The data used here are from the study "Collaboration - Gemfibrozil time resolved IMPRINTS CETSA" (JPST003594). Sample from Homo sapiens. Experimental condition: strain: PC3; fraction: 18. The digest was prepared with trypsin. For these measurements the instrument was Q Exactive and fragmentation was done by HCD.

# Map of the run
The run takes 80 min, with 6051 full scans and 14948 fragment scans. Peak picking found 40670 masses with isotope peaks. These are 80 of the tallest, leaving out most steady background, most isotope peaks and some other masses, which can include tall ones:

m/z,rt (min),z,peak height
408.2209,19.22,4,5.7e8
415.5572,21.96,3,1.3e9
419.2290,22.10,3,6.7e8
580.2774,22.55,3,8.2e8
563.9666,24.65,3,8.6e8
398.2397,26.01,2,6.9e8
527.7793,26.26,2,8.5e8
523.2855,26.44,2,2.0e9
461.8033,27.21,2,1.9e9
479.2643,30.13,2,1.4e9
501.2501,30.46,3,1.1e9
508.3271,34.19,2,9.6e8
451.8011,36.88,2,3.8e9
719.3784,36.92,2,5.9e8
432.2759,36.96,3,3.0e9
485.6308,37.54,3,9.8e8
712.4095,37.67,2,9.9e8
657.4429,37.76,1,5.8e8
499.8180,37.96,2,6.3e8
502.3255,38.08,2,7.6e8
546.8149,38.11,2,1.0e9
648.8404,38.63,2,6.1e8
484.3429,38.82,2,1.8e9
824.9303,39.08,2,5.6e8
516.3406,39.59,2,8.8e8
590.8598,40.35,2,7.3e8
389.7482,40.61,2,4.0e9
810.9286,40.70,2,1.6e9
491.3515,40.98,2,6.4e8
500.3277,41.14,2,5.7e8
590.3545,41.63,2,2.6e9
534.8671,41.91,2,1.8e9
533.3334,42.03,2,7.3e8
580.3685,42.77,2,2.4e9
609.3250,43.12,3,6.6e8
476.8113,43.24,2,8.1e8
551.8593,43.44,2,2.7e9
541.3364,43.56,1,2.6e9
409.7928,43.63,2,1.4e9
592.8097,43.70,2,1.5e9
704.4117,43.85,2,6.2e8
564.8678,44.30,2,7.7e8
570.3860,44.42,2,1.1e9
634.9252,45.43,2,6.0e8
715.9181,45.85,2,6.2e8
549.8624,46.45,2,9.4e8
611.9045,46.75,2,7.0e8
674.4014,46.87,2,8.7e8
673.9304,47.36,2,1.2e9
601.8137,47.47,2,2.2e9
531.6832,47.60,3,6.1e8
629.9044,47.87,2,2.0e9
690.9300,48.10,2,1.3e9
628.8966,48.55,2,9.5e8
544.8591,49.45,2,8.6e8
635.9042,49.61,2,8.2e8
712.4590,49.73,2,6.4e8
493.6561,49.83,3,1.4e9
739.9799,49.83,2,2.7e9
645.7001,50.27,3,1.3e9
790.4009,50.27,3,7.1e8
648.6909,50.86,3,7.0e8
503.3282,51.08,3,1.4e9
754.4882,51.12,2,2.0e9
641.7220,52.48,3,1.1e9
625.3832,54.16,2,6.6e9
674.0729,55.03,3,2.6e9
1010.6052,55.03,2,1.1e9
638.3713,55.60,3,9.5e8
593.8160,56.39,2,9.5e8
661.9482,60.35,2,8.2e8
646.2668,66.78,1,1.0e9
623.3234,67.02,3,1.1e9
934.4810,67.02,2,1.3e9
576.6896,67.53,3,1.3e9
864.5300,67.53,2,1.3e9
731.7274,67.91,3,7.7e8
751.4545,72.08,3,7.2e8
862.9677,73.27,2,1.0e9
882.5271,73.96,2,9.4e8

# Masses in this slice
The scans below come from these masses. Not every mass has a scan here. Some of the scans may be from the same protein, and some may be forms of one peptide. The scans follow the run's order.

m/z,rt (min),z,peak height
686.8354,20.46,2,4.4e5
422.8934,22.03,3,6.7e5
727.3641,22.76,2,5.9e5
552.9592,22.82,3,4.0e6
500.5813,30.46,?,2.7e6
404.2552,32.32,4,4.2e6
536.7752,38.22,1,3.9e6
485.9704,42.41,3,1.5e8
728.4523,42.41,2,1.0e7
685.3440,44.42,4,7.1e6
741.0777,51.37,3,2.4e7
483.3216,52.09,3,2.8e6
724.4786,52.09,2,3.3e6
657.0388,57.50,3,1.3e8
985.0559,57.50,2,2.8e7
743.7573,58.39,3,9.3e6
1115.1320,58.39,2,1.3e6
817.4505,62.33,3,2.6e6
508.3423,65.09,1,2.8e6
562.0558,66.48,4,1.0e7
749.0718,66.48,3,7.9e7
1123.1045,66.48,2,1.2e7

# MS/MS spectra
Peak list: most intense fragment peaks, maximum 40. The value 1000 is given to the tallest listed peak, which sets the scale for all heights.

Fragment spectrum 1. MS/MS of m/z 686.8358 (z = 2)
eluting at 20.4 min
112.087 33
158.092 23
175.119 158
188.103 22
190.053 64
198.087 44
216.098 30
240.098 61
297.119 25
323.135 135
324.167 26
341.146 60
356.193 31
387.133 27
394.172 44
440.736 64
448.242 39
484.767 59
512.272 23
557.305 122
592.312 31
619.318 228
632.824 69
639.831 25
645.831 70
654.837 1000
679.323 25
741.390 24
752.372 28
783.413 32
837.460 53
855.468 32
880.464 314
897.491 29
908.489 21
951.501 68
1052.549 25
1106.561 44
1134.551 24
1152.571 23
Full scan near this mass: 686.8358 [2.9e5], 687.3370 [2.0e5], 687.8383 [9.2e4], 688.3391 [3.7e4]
Labelled peaks: {"175.119": "y1 +R", "557.305": "y5", "897.491": "y8 +PSR", "484.767": "y9^2 +A", "592.312": "y11^2 +NT", "190.053": "b1 +[Acetyl]-M[Oxidation]", "158.092": "y1-NH3", "356.193": "y3-NH3", "783.413": "y7-NH3", "880.464": "y8-NH3", "440.736": "y8-NH3^2", "951.501": "y9-NH3", "1052.549": "y10-NH3", "240.098": "b2-CH4SO", "341.146": "b3-CH4SO", "387.133": "b3-H2O", "752.372": "b7-CH4SO", "1134.551": "b11-CH4SO", "654.837": "p-CH4SO^2", "112.087": "immonium R-NH3"}
Sequences that fit:
#1 [Acetyl]-M[Oxidation]NTAPSRPSPTR | 90%

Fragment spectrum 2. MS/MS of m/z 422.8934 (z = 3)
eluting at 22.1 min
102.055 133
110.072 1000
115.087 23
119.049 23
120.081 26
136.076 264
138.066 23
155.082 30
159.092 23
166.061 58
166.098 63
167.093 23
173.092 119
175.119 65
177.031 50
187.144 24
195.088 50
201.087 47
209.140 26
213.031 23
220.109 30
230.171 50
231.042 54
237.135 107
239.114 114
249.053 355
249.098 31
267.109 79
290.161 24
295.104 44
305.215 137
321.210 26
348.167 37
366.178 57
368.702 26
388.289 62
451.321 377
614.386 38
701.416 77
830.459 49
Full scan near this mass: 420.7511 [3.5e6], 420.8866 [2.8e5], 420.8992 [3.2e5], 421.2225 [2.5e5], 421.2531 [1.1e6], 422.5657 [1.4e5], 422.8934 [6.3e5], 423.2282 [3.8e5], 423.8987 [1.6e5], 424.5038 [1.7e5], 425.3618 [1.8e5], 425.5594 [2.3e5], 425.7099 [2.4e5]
Labelled peaks: {"451.321": "y1 +K[TMTpro]", "614.386": "y2 +Y", "701.416": "y3 +S", "830.459": "y4 +E", "201.087": "b2 +AE", "173.092": "a2", "209.140": "internal-VH-CO", "237.135": "internal-VH", "239.114": "internal-HE-CO", "249.098": "internal-HE-H2O", "267.109": "internal-HE", "348.167": "internal-EVH-H2O", "366.178": "internal-EVH", "102.055": "immonium E", "110.072": "immonium H", "136.076": "immonium Y", "305.215": "cleaved tag"}
Sequences that fit:
#1 AEVHESYK[TMTpro] | 99%

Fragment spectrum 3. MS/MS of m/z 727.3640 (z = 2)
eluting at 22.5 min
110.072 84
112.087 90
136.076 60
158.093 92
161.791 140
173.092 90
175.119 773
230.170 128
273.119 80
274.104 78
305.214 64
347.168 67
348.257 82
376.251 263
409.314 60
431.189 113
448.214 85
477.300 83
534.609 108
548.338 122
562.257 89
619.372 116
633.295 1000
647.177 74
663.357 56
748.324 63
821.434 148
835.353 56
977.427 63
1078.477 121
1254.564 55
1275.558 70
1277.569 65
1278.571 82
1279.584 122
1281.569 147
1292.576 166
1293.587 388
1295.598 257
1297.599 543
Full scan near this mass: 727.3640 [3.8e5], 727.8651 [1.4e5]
Labelled peaks: {"175.119": "y1 +R", "347.168": "y3 +GD", "448.214": "y4 +T", "562.257": "y5 +N", "633.295": "y6 +A", "748.324": "y7 +D", "835.353": "y8 +S", "977.427": "y10 +AA", "1078.477": "y11 +T", "376.251": "b1 +[TMTpro]-A", "477.300": "b2 +T", "548.338": "b3 +A", "619.372": "b4 +A", "821.434": "b6 +SD", "158.093": "y1-NH3", "273.119": "y2-NH3", "431.189": "y4-NH3", "348.257": "a1", "173.092": "internal-TA", "274.104": "internal-ASD", "112.087": "immonium R-NH3", "305.214": "cleaved tag"}
Sequences that fit:
#1 [TMTpro]-ATAASDANTGDR | 99%

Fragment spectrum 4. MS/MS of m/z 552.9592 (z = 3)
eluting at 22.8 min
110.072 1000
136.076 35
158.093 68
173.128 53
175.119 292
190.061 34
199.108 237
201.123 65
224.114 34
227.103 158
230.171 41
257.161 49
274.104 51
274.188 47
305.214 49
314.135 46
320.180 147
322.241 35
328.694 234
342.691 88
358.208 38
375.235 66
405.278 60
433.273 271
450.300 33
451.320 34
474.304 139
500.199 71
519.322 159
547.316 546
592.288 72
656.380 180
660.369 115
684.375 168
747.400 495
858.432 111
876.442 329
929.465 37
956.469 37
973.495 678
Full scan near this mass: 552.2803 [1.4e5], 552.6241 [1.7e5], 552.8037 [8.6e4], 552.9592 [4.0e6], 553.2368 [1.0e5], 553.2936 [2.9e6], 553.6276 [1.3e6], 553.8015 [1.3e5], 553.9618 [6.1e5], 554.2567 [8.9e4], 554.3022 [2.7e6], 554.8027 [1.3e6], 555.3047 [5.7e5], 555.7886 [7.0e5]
Labelled peaks: {"175.119": "y1 +R", "274.188": "y2 +V", "375.235": "y3 +T", "474.304": "y4 +V", "660.369": "y6 +GE", "747.400": "y7 +S", "876.442": "y8 +E", "973.495": "y9 +P", "433.273": "b1 +[TMTpro]-Q", "547.316": "b2 +N", "684.375": "b3 +H", "342.691": "b3^2", "592.288": "b8^2", "158.093": "y1-NH3", "257.161": "y2-NH3", "358.208": "y3-NH3", "858.432": "y8-H2O", "956.469": "y9-NH3", "405.278": "a1", "519.322": "a2", "656.380": "a3", "173.128": "internal-VT-CO", "199.108": "internal-PE-CO", "201.123": "internal-VT", "227.103": "internal-PE", "274.104": "internal-ESG", "314.135": "internal-PES", "500.199": "internal-PESGE", "110.072": "immonium H", "305.214": "cleaved tag"}
Sequences that fit:
#1 [TMTpro]-QNHPESGEVTVR | 99%

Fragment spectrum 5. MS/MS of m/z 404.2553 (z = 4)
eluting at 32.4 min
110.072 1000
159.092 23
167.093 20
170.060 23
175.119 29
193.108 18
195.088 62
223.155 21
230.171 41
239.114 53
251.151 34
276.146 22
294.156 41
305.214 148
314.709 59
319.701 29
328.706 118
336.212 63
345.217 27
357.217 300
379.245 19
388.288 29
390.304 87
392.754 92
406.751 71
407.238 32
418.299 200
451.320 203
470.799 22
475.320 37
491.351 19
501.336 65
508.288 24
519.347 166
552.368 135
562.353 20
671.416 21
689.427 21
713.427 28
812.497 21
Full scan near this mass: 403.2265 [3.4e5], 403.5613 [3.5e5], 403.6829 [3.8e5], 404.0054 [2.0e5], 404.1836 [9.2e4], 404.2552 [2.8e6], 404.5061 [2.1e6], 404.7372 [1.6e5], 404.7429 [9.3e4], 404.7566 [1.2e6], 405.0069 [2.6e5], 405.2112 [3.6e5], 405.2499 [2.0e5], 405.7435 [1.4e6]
Labelled peaks: {"451.320": "y1 +K[TMTpro]", "552.368": "y2 +T", "689.427": "y3 +H", "345.217": "y3^2", "418.299": "b1 +[TMTpro]-L", "519.347": "b2 +T", "328.706": "b3^2 +H", "713.427": "b4 +G", "357.217": "b4^2", "812.497": "b5 +V", "406.751": "b5^2", "671.416": "y3-H2O", "336.212": "y3-H2O^2", "392.754": "y4-H2O^2", "470.799": "y6-H2O^2", "501.336": "b2-H2O", "319.701": "b3-H2O^2", "390.304": "a1", "491.351": "a2", "167.093": "internal-HG-CO", "195.088": "internal-HG", "223.155": "internal-LH-CO", "239.114": "internal-TH", "251.151": "internal-LH", "294.156": "internal-HGV", "407.238": "internal-HGVL", "110.072": "immonium H", "305.214": "cleaved tag"}
Sequences that fit:
#1 [TMTpro]-LTHGVLHTK[TMTpro] | 99%

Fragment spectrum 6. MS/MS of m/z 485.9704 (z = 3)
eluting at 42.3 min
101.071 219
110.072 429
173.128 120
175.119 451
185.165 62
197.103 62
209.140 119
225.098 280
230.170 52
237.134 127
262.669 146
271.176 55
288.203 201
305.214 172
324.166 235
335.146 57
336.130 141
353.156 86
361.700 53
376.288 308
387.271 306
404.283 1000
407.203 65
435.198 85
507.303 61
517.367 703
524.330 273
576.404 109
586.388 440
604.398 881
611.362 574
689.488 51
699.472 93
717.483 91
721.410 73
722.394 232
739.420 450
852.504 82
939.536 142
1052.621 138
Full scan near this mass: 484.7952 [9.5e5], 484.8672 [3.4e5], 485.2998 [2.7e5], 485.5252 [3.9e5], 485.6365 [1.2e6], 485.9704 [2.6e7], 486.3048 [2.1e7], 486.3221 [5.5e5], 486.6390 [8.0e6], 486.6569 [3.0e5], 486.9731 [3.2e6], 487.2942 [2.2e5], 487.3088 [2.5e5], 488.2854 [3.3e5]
Labelled peaks: {"175.119": "y1 +R", "288.203": "y2 +I", "387.271": "y3 +V", "524.330": "y4 +H", "262.669": "y4^2", "611.362": "y5 +S", "739.420": "y6 +Q", "852.504": "y7 +I", "939.536": "y8 +S", "1052.621": "y9 +L", "404.283": "b1 +[TMTpro]-V", "517.367": "b2 +L", "604.398": "b3 +S", "717.483": "b4 +I", "271.176": "y2-NH3", "507.303": "y4-NH3", "721.410": "y6-H2O", "722.394": "y6-NH3", "361.700": "y6-NH3^2", "586.388": "b3-H2O", "699.472": "b4-H2O", "376.288": "a1", "576.404": "a3", "689.488": "a4", "197.103": "internal-SH-CO", "209.140": "internal-HV-CO", "225.098": "internal-SH", "237.134": "internal-HV", "324.166": "internal-SHV", "335.146": "internal-QSH-H2O", "353.156": "internal-QSH", "101.071": "immonium Q", "110.072": "immonium H", "305.214": "cleaved tag"}
Sequences that fit:
#1 [TMTpro]-VLSIQSHVIR | 99%

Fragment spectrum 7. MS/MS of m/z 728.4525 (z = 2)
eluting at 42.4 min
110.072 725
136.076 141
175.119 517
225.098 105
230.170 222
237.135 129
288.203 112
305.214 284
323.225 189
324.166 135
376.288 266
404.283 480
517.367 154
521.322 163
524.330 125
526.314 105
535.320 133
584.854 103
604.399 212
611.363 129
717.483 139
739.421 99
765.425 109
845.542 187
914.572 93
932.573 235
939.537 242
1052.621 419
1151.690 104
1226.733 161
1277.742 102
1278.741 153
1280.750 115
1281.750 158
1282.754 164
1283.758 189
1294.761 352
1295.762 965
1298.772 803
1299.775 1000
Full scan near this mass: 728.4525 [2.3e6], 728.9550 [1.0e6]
The same neutral mass as scan 6, at another charge and at about the same time. Shared peaks include that scan's b4, y1, y2, y4, y5, y6, y8 and y9.
Labelled peaks: {"175.119": "y1 +R", "288.203": "y2 +I", "524.330": "y4 +HV", "611.363": "y5 +S", "739.421": "y6 +Q", "939.537": "y8 +SI", "1052.621": "y9 +L", "404.283": "b1 +[TMTpro]-V", "517.367": "b2 +L", "604.399": "b3 +S", "717.483": "b4 +I", "845.542": "b5 +Q", "932.573": "b6 +S", "535.320": "b7^2 +H", "584.854": "b8^2 +V", "526.314": "b7-H2O^2", "376.288": "a1", "225.098": "internal-SH", "237.135": "internal-HV", "324.166": "internal-SHV", "110.072": "immonium H", "305.214": "cleaved tag"}
Sequences that fit:
#1 [TMTpro]-VLSIQSHVIR | 99%

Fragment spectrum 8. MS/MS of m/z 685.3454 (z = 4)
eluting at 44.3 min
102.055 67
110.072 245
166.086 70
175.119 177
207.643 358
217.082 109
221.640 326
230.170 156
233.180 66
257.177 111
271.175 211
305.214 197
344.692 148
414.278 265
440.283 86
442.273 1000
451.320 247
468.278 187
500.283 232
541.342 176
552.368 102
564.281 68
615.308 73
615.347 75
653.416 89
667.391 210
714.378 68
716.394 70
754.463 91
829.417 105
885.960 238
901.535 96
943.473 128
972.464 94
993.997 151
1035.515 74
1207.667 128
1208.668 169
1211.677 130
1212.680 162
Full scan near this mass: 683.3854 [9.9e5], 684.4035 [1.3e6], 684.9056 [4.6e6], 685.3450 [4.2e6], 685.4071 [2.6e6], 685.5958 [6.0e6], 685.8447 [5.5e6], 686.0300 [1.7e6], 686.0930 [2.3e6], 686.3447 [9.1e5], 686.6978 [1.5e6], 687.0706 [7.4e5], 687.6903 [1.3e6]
Labelled peaks: none
Sequences that fit: not identified

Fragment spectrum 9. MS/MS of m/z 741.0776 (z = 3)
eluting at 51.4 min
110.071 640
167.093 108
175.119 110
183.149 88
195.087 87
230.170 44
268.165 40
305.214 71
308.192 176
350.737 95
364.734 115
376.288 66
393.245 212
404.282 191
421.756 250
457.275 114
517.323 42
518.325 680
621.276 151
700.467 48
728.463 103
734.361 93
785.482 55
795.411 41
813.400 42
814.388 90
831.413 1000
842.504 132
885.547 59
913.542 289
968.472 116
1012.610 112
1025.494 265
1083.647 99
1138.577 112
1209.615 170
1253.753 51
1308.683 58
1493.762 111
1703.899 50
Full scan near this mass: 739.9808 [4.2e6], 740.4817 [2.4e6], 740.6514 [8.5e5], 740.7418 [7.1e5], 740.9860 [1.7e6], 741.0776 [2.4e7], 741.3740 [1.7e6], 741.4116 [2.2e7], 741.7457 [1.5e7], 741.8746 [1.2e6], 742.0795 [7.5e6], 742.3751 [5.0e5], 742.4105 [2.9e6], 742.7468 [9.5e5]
Labelled peaks: {"175.119": "y1 +R", "621.276": "y6", "734.361": "y7 +L", "831.413": "y8 +P", "968.472": "y9 +H", "1025.494": "y10 +G", "1138.577": "y11 +L", "1209.615": "y12 +A", "1308.683": "y13 +V", "1493.762": "y16 +GGA", "1703.899": "y18 +PL", "404.282": "b1 +[TMTpro]-V", "518.325": "b2 +N", "728.463": "b4 +PL", "785.482": "b5 +G", "842.504": "b6 +G", "913.542": "b7 +A", "1012.610": "b8 +V", "1083.647": "b9 +A", "1253.753": "b11 +LG", "813.400": "y8-H2O", "814.388": "y8-NH3", "795.411": "y17-NH3^2", "376.288": "a1", "700.467": "a4", "885.547": "a7", "167.093": "internal-GH-CO", "195.087": "internal-GH", "268.165": "internal-PLG", "110.071": "immonium H", "305.214": "cleaved tag"}
Sequences that fit:
#1 [TMTpro]-VNPLGGAVALGHPLGC[Carbamidomethyl]TGAR | 99%

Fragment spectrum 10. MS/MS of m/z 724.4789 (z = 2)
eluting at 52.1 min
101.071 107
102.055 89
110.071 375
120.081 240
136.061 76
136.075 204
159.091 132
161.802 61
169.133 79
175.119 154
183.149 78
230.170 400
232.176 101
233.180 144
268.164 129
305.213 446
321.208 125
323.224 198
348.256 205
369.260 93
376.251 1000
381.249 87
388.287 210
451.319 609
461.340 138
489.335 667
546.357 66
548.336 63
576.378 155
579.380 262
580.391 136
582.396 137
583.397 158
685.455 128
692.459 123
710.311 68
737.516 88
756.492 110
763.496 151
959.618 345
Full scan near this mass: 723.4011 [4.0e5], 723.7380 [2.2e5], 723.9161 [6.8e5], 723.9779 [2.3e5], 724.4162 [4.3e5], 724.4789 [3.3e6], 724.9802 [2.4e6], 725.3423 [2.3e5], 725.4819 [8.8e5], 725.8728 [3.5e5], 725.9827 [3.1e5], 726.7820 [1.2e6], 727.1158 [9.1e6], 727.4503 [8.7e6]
Labelled peaks: {"451.319": "y1 +K[TMTpro]", "579.380": "y2 +Q", "692.459": "y3 +L", "763.496": "y4 +A", "959.618": "y6 +PV", "376.251": "b1 +[TMTpro]-A", "489.335": "b2 +I", "685.455": "b4 +PV", "756.492": "b5 +A", "348.256": "a1", "461.340": "a2", "268.164": "internal-PVA", "381.249": "internal-IPVA", "101.071": "immonium Q", "305.213": "cleaved tag"}
Sequences that fit:
#1 [TMTpro]-AIPVALQK[TMTpro] | 99%

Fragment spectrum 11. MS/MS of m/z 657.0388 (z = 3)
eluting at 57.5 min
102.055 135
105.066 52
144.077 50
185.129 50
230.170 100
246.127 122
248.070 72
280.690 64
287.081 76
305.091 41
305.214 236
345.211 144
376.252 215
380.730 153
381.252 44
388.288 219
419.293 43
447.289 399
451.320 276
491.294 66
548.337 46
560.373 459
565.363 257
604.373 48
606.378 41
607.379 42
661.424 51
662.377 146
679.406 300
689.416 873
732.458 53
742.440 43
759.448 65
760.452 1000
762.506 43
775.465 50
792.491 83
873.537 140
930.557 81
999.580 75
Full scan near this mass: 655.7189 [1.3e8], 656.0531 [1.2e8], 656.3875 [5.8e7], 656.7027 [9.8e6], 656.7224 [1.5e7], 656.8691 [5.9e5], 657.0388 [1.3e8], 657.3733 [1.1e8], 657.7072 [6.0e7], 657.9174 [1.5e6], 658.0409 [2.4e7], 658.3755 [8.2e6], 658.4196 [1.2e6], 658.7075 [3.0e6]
Labelled peaks: {"451.320": "y1 +K[TMTpro]", "565.363": "y2 +N", "679.406": "y3 +N", "792.491": "y4 +L", "376.252": "b1 +[TMTpro]-A", "447.289": "b2 +A", "560.373": "b3 +L", "689.416": "b4 +E", "760.452": "b5 +A", "873.537": "b6 +L", "930.557": "b7 +G", "548.337": "y2-NH3", "662.377": "y3-NH3", "775.465": "y4-NH3", "742.440": "b5-H2O", "999.580": "b8-H2O", "419.293": "a2", "661.424": "a4", "732.458": "a5", "185.129": "internal-AL", "248.070": "internal-SC[Carbamidomethyl]", "287.081": "internal-GSC[Carbamidomethyl]-H2O", "305.091": "internal-GSC[Carbamidomethyl]", "102.055": "immonium E", "305.214": "cleaved tag"}
Sequences that fit:
#1 [TMTpro]-AALEALGSC[Carbamidomethyl]LNNK[TMTpro] | 99%

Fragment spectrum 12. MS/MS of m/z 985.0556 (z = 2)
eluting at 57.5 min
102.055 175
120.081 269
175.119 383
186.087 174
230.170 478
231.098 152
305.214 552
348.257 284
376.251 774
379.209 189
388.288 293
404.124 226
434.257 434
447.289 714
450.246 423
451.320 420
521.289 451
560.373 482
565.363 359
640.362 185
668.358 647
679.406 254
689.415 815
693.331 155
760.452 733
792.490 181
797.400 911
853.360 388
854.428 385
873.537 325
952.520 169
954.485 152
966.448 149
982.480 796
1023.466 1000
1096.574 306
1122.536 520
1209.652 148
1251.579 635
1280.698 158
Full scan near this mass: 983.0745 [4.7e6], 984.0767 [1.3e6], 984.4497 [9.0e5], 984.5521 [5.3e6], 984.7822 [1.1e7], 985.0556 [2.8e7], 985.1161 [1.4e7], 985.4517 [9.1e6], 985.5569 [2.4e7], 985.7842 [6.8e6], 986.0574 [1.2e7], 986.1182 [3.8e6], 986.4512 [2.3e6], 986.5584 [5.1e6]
Same neutral mass as scan 11, in a different charge state and at about the same time. Shared peaks include scan 11's b3, b4, b5, b6, y1, y2, y3 and y4.
Labelled peaks: {"451.320": "y1 +K[TMTpro]", "565.363": "y2 +N", "679.406": "y3 +N", "792.490": "y4 +L", "952.520": "y5 +C[Carbamidomethyl]", "1096.574": "y7 +GS", "1209.652": "y8 +L", "1280.698": "y9 +A", "376.251": "b1 +[TMTpro]-A", "447.289": "b2 +A", "560.373": "b3 +L", "689.415": "b4 +E", "760.452": "b5 +A", "873.537": "b6 +L", "348.257": "a1", "102.055": "immonium E", "305.214": "cleaved tag"}
Sequences that fit:
#1 [TMTpro]-AALEALGSC[Carbamidomethyl]LNNK[TMTpro] | 99%
Apparently also in the isolation window: [TMTpro]-ESFEGQM[Oxidation]TEDNIEVGIC[Carbamidomethyl]NEAGFR, charge 3, m/z 984.78; its peaks: y1 175.119, y3 379.209, y4 450.246, b2 521.289, b3 668.358, y6 693.331, b4 797.400, y7 853.360, y8 966.448, b6 982.480, y9 1023.466, y10 1122.536, y11 1251.579

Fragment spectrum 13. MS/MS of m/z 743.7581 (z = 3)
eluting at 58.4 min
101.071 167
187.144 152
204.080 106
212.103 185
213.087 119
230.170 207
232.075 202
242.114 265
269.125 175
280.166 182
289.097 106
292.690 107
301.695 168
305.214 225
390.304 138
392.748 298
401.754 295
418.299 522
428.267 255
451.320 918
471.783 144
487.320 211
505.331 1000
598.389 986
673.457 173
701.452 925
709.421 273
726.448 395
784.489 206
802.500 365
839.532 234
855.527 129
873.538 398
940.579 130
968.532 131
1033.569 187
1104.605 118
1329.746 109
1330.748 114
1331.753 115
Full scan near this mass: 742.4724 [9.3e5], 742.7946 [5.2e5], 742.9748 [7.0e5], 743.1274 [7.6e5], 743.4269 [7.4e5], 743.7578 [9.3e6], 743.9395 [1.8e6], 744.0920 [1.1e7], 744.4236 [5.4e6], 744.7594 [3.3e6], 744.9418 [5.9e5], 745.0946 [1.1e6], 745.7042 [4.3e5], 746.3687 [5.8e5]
Labelled peaks: {"451.320": "y1 +K[TMTpro]", "598.389": "y2 +F", "726.448": "y3 +Q", "839.532": "y4 +L", "940.579": "y5 +T", "418.299": "b1 +[TMTpro]-L", "505.331": "b2 +S", "701.452": "b4 +PV", "802.500": "b5 +T", "873.538": "b6 +A", "1033.569": "b7 +C[Carbamidomethyl]", "1104.605": "b8 +A", "709.421": "y3-NH3", "487.320": "b2-H2O", "784.489": "b5-H2O", "855.527": "b6-H2O", "390.304": "a1", "673.457": "a4", "204.080": "internal-AC[Carbamidomethyl]-CO", "232.075": "internal-AC[Carbamidomethyl]", "289.097": "internal-C[Carbamidomethyl]AG", "101.071": "immonium Q", "305.214": "cleaved tag"}
Sequences that fit:
#1 [TMTpro]-LSPVTAC[Carbamidomethyl]AGQTLQFK[TMTpro] | 99%

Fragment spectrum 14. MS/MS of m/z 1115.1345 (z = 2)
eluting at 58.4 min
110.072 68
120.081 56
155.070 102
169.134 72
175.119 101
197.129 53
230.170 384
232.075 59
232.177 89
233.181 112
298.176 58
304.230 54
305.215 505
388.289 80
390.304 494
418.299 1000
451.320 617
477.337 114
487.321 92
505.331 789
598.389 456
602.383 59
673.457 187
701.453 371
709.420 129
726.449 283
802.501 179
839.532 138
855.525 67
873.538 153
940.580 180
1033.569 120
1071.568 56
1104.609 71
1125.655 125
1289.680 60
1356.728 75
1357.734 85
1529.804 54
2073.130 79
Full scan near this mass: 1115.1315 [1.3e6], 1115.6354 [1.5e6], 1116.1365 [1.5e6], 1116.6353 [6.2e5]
The same neutral mass as scan 13, in a different charge state and at about the same time. The peaks in common include scan 13's b6, b7, b8, y1, y2, y3, y4 and y5.
Labelled peaks: {"451.320": "y1 +K[TMTpro]", "598.389": "y2 +F", "726.449": "y3 +Q", "839.532": "y4 +L", "940.580": "y5 +T", "1125.655": "y7 +GQ", "1356.728": "y9 +C[Carbamidomethyl]A", "418.299": "b1 +[TMTpro]-L", "505.331": "b2 +S", "602.383": "b3 +P", "701.453": "b4 +V", "802.501": "b5 +T", "873.538": "b6 +A", "1033.569": "b7 +C[Carbamidomethyl]", "1104.609": "b8 +A", "1289.680": "b10 +GQ", "709.420": "y3-NH3", "487.321": "b2-H2O", "855.525": "b6-H2O", "390.304": "a1", "477.337": "a2", "673.457": "a4", "169.134": "internal-PV-CO", "197.129": "internal-PV", "232.075": "internal-AC[Carbamidomethyl]", "298.176": "internal-PVT", "120.081": "immonium F", "305.215": "cleaved tag", "1357.734": "y9 M+1"}
Sequences that fit:
#1 [TMTpro]-LSPVTAC[Carbamidomethyl]AGQTLQFK[TMTpro] | 99%

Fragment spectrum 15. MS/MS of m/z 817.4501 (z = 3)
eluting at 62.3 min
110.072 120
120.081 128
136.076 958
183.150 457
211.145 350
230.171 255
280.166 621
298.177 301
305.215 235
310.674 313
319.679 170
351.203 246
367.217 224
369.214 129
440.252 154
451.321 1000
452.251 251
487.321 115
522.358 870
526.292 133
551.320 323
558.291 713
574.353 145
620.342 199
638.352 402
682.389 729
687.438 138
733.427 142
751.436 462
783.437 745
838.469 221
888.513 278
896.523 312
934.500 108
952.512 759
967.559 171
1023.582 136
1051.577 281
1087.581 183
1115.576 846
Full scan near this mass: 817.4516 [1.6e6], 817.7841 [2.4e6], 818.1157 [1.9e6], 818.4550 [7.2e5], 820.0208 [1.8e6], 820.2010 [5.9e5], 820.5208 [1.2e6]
Labelled peaks: {"451.321": "y1 +K[TMTpro]", "522.358": "y2 +A", "682.389": "y3 +C[Carbamidomethyl]", "783.437": "y4 +T", "896.523": "y5 +L", "967.559": "y6 +A", "452.251": "b1 +[TMTpro]-M[Oxidation]", "551.320": "b2 +V", "638.352": "b3 +S", "751.436": "b4 +I", "838.469": "b5 +S", "952.512": "b6 +N", "1115.576": "b7 +Y", "440.252": "y5-NH3^2", "487.321": "b2-CH4SO", "574.353": "b3-CH4SO", "620.342": "b3-H2O", "687.438": "b4-CH4SO", "733.427": "b4-H2O", "888.513": "b6-CH4SO", "934.500": "b6-H2O", "1051.577": "b7-CH4SO", "1087.581": "a7", "183.150": "internal-PL-CO", "211.145": "internal-PL", "280.166": "internal-PLS-H2O", "298.177": "internal-PLS", "369.214": "internal-PLSA", "136.076": "immonium Y", "305.215": "cleaved tag"}
Sequences that fit:
#1 [TMTpro]-M[Oxidation]VSISNYPLSAALTC[Carbamidomethyl]AK[TMTpro] | 99%

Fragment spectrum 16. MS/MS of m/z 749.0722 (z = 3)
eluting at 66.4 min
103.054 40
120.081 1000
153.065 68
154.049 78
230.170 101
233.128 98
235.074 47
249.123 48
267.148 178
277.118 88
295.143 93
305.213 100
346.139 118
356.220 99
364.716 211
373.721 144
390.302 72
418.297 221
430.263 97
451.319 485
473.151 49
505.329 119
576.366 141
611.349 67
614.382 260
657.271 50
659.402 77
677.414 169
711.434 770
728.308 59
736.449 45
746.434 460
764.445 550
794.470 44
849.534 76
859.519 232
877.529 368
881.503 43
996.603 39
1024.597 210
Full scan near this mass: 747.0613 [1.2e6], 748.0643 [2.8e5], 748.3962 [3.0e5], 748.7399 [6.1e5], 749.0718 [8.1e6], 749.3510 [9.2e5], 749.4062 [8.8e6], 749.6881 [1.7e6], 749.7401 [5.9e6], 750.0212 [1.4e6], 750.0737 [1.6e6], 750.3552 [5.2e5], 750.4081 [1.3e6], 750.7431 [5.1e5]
Labelled peaks: {"451.319": "y1 +K[TMTpro]", "614.382": "y2 +Y", "711.434": "y3 +P", "356.220": "y3^2", "418.297": "b1 +[TMTpro]-I", "505.329": "b2 +S", "576.366": "b3 +A", "677.414": "b4 +T", "764.445": "b5 +S", "877.529": "b6 +I", "1024.597": "b7 +F", "794.470": "y4-CH4SO", "881.503": "y5-CH4SO", "659.402": "b4-H2O", "746.434": "b5-H2O", "859.519": "b6-H2O", "390.302": "a1", "736.449": "a5", "849.534": "a6", "996.603": "a7", "235.074": "internal-SM[Oxidation]", "249.123": "internal-FE-CO", "267.148": "internal-FF-CO", "277.118": "internal-FE", "295.143": "internal-FF", "120.081": "immonium F", "305.213": "cleaved tag"}
Sequences that fit:
#1 [TMTpro]-ISATSIFFESM[Oxidation]PYK[TMTpro] | 99%

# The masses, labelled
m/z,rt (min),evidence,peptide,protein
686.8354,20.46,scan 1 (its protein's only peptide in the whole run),[Acetyl]-M[Oxidation]NTAPSRPSPTR,NCOA5 (rests on one peptide)
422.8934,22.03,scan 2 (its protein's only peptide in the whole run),AEVHESYK[TMTpro],ACOX1 (rests on one peptide)
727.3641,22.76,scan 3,[TMTpro]-ATAASDANTGDR,GSK3B
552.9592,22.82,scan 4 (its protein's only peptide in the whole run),[TMTpro]-QNHPESGEVTVR,EP300 (rests on one peptide)
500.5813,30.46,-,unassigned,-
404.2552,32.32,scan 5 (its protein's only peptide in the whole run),[TMTpro]-LTHGVLHTK[TMTpro],PLD3 (rests on one peptide)
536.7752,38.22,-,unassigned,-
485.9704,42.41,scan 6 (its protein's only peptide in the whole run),[TMTpro]-VLSIQSHVIR,PDXK (rests on one peptide)
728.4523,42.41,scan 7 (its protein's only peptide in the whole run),[TMTpro]-VLSIQSHVIR,PDXK (rests on one peptide)
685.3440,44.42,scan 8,unassigned,-
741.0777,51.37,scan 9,[TMTpro]-VNPLGGAVALGHPLGC[Carbamidomethyl]TGAR,ACAA1
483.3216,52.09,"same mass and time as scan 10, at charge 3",[TMTpro]-AIPVALQK[TMTpro],ACAA1
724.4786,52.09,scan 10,[TMTpro]-AIPVALQK[TMTpro],ACAA1
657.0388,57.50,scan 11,[TMTpro]-AALEALGSC[Carbamidomethyl]LNNK[TMTpro],SHMT2
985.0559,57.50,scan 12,[TMTpro]-AALEALGSC[Carbamidomethyl]LNNK[TMTpro],SHMT2
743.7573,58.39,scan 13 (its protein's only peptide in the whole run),[TMTpro]-LSPVTAC[Carbamidomethyl]AGQTLQFK[TMTpro],NHLRC2 (rests on one peptide)
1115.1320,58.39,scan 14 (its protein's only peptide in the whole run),[TMTpro]-LSPVTAC[Carbamidomethyl]AGQTLQFK[TMTpro],NHLRC2 (rests on one peptide)
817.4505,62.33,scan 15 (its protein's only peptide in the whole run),[TMTpro]-M[Oxidation]VSISNYPLSAALTC[Carbamidomethyl]AK[TMTpro],EMG1 (rests on one peptide)
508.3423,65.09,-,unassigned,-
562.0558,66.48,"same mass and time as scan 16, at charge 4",[TMTpro]-ISATSIFFESM[Oxidation]PYK[TMTpro],SHMT2 (or a close relative)
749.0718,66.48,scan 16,[TMTpro]-ISATSIFFESM[Oxidation]PYK[TMTpro],SHMT2 (or a close relative)
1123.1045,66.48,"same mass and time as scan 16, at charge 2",[TMTpro]-ISATSIFFESM[Oxidation]PYK[TMTpro],SHMT2 (or a close relative)

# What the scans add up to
- Scans 9 and 10: 2 peptides of 3-ketoacyl-CoA thiolase, peroxisomal (ACAA1, P09110). These scans cover residues 324-331 and 366-385 of its 424 residues.
- Scans 11, 12 and 16: 2 peptides of Serine hydroxymethyltransferase, mitochondrial (SHMT2, P34897). These scans cover residues 83-95 and 183-196 of its 504 residues. 1 of the peptides could also come from a close relative.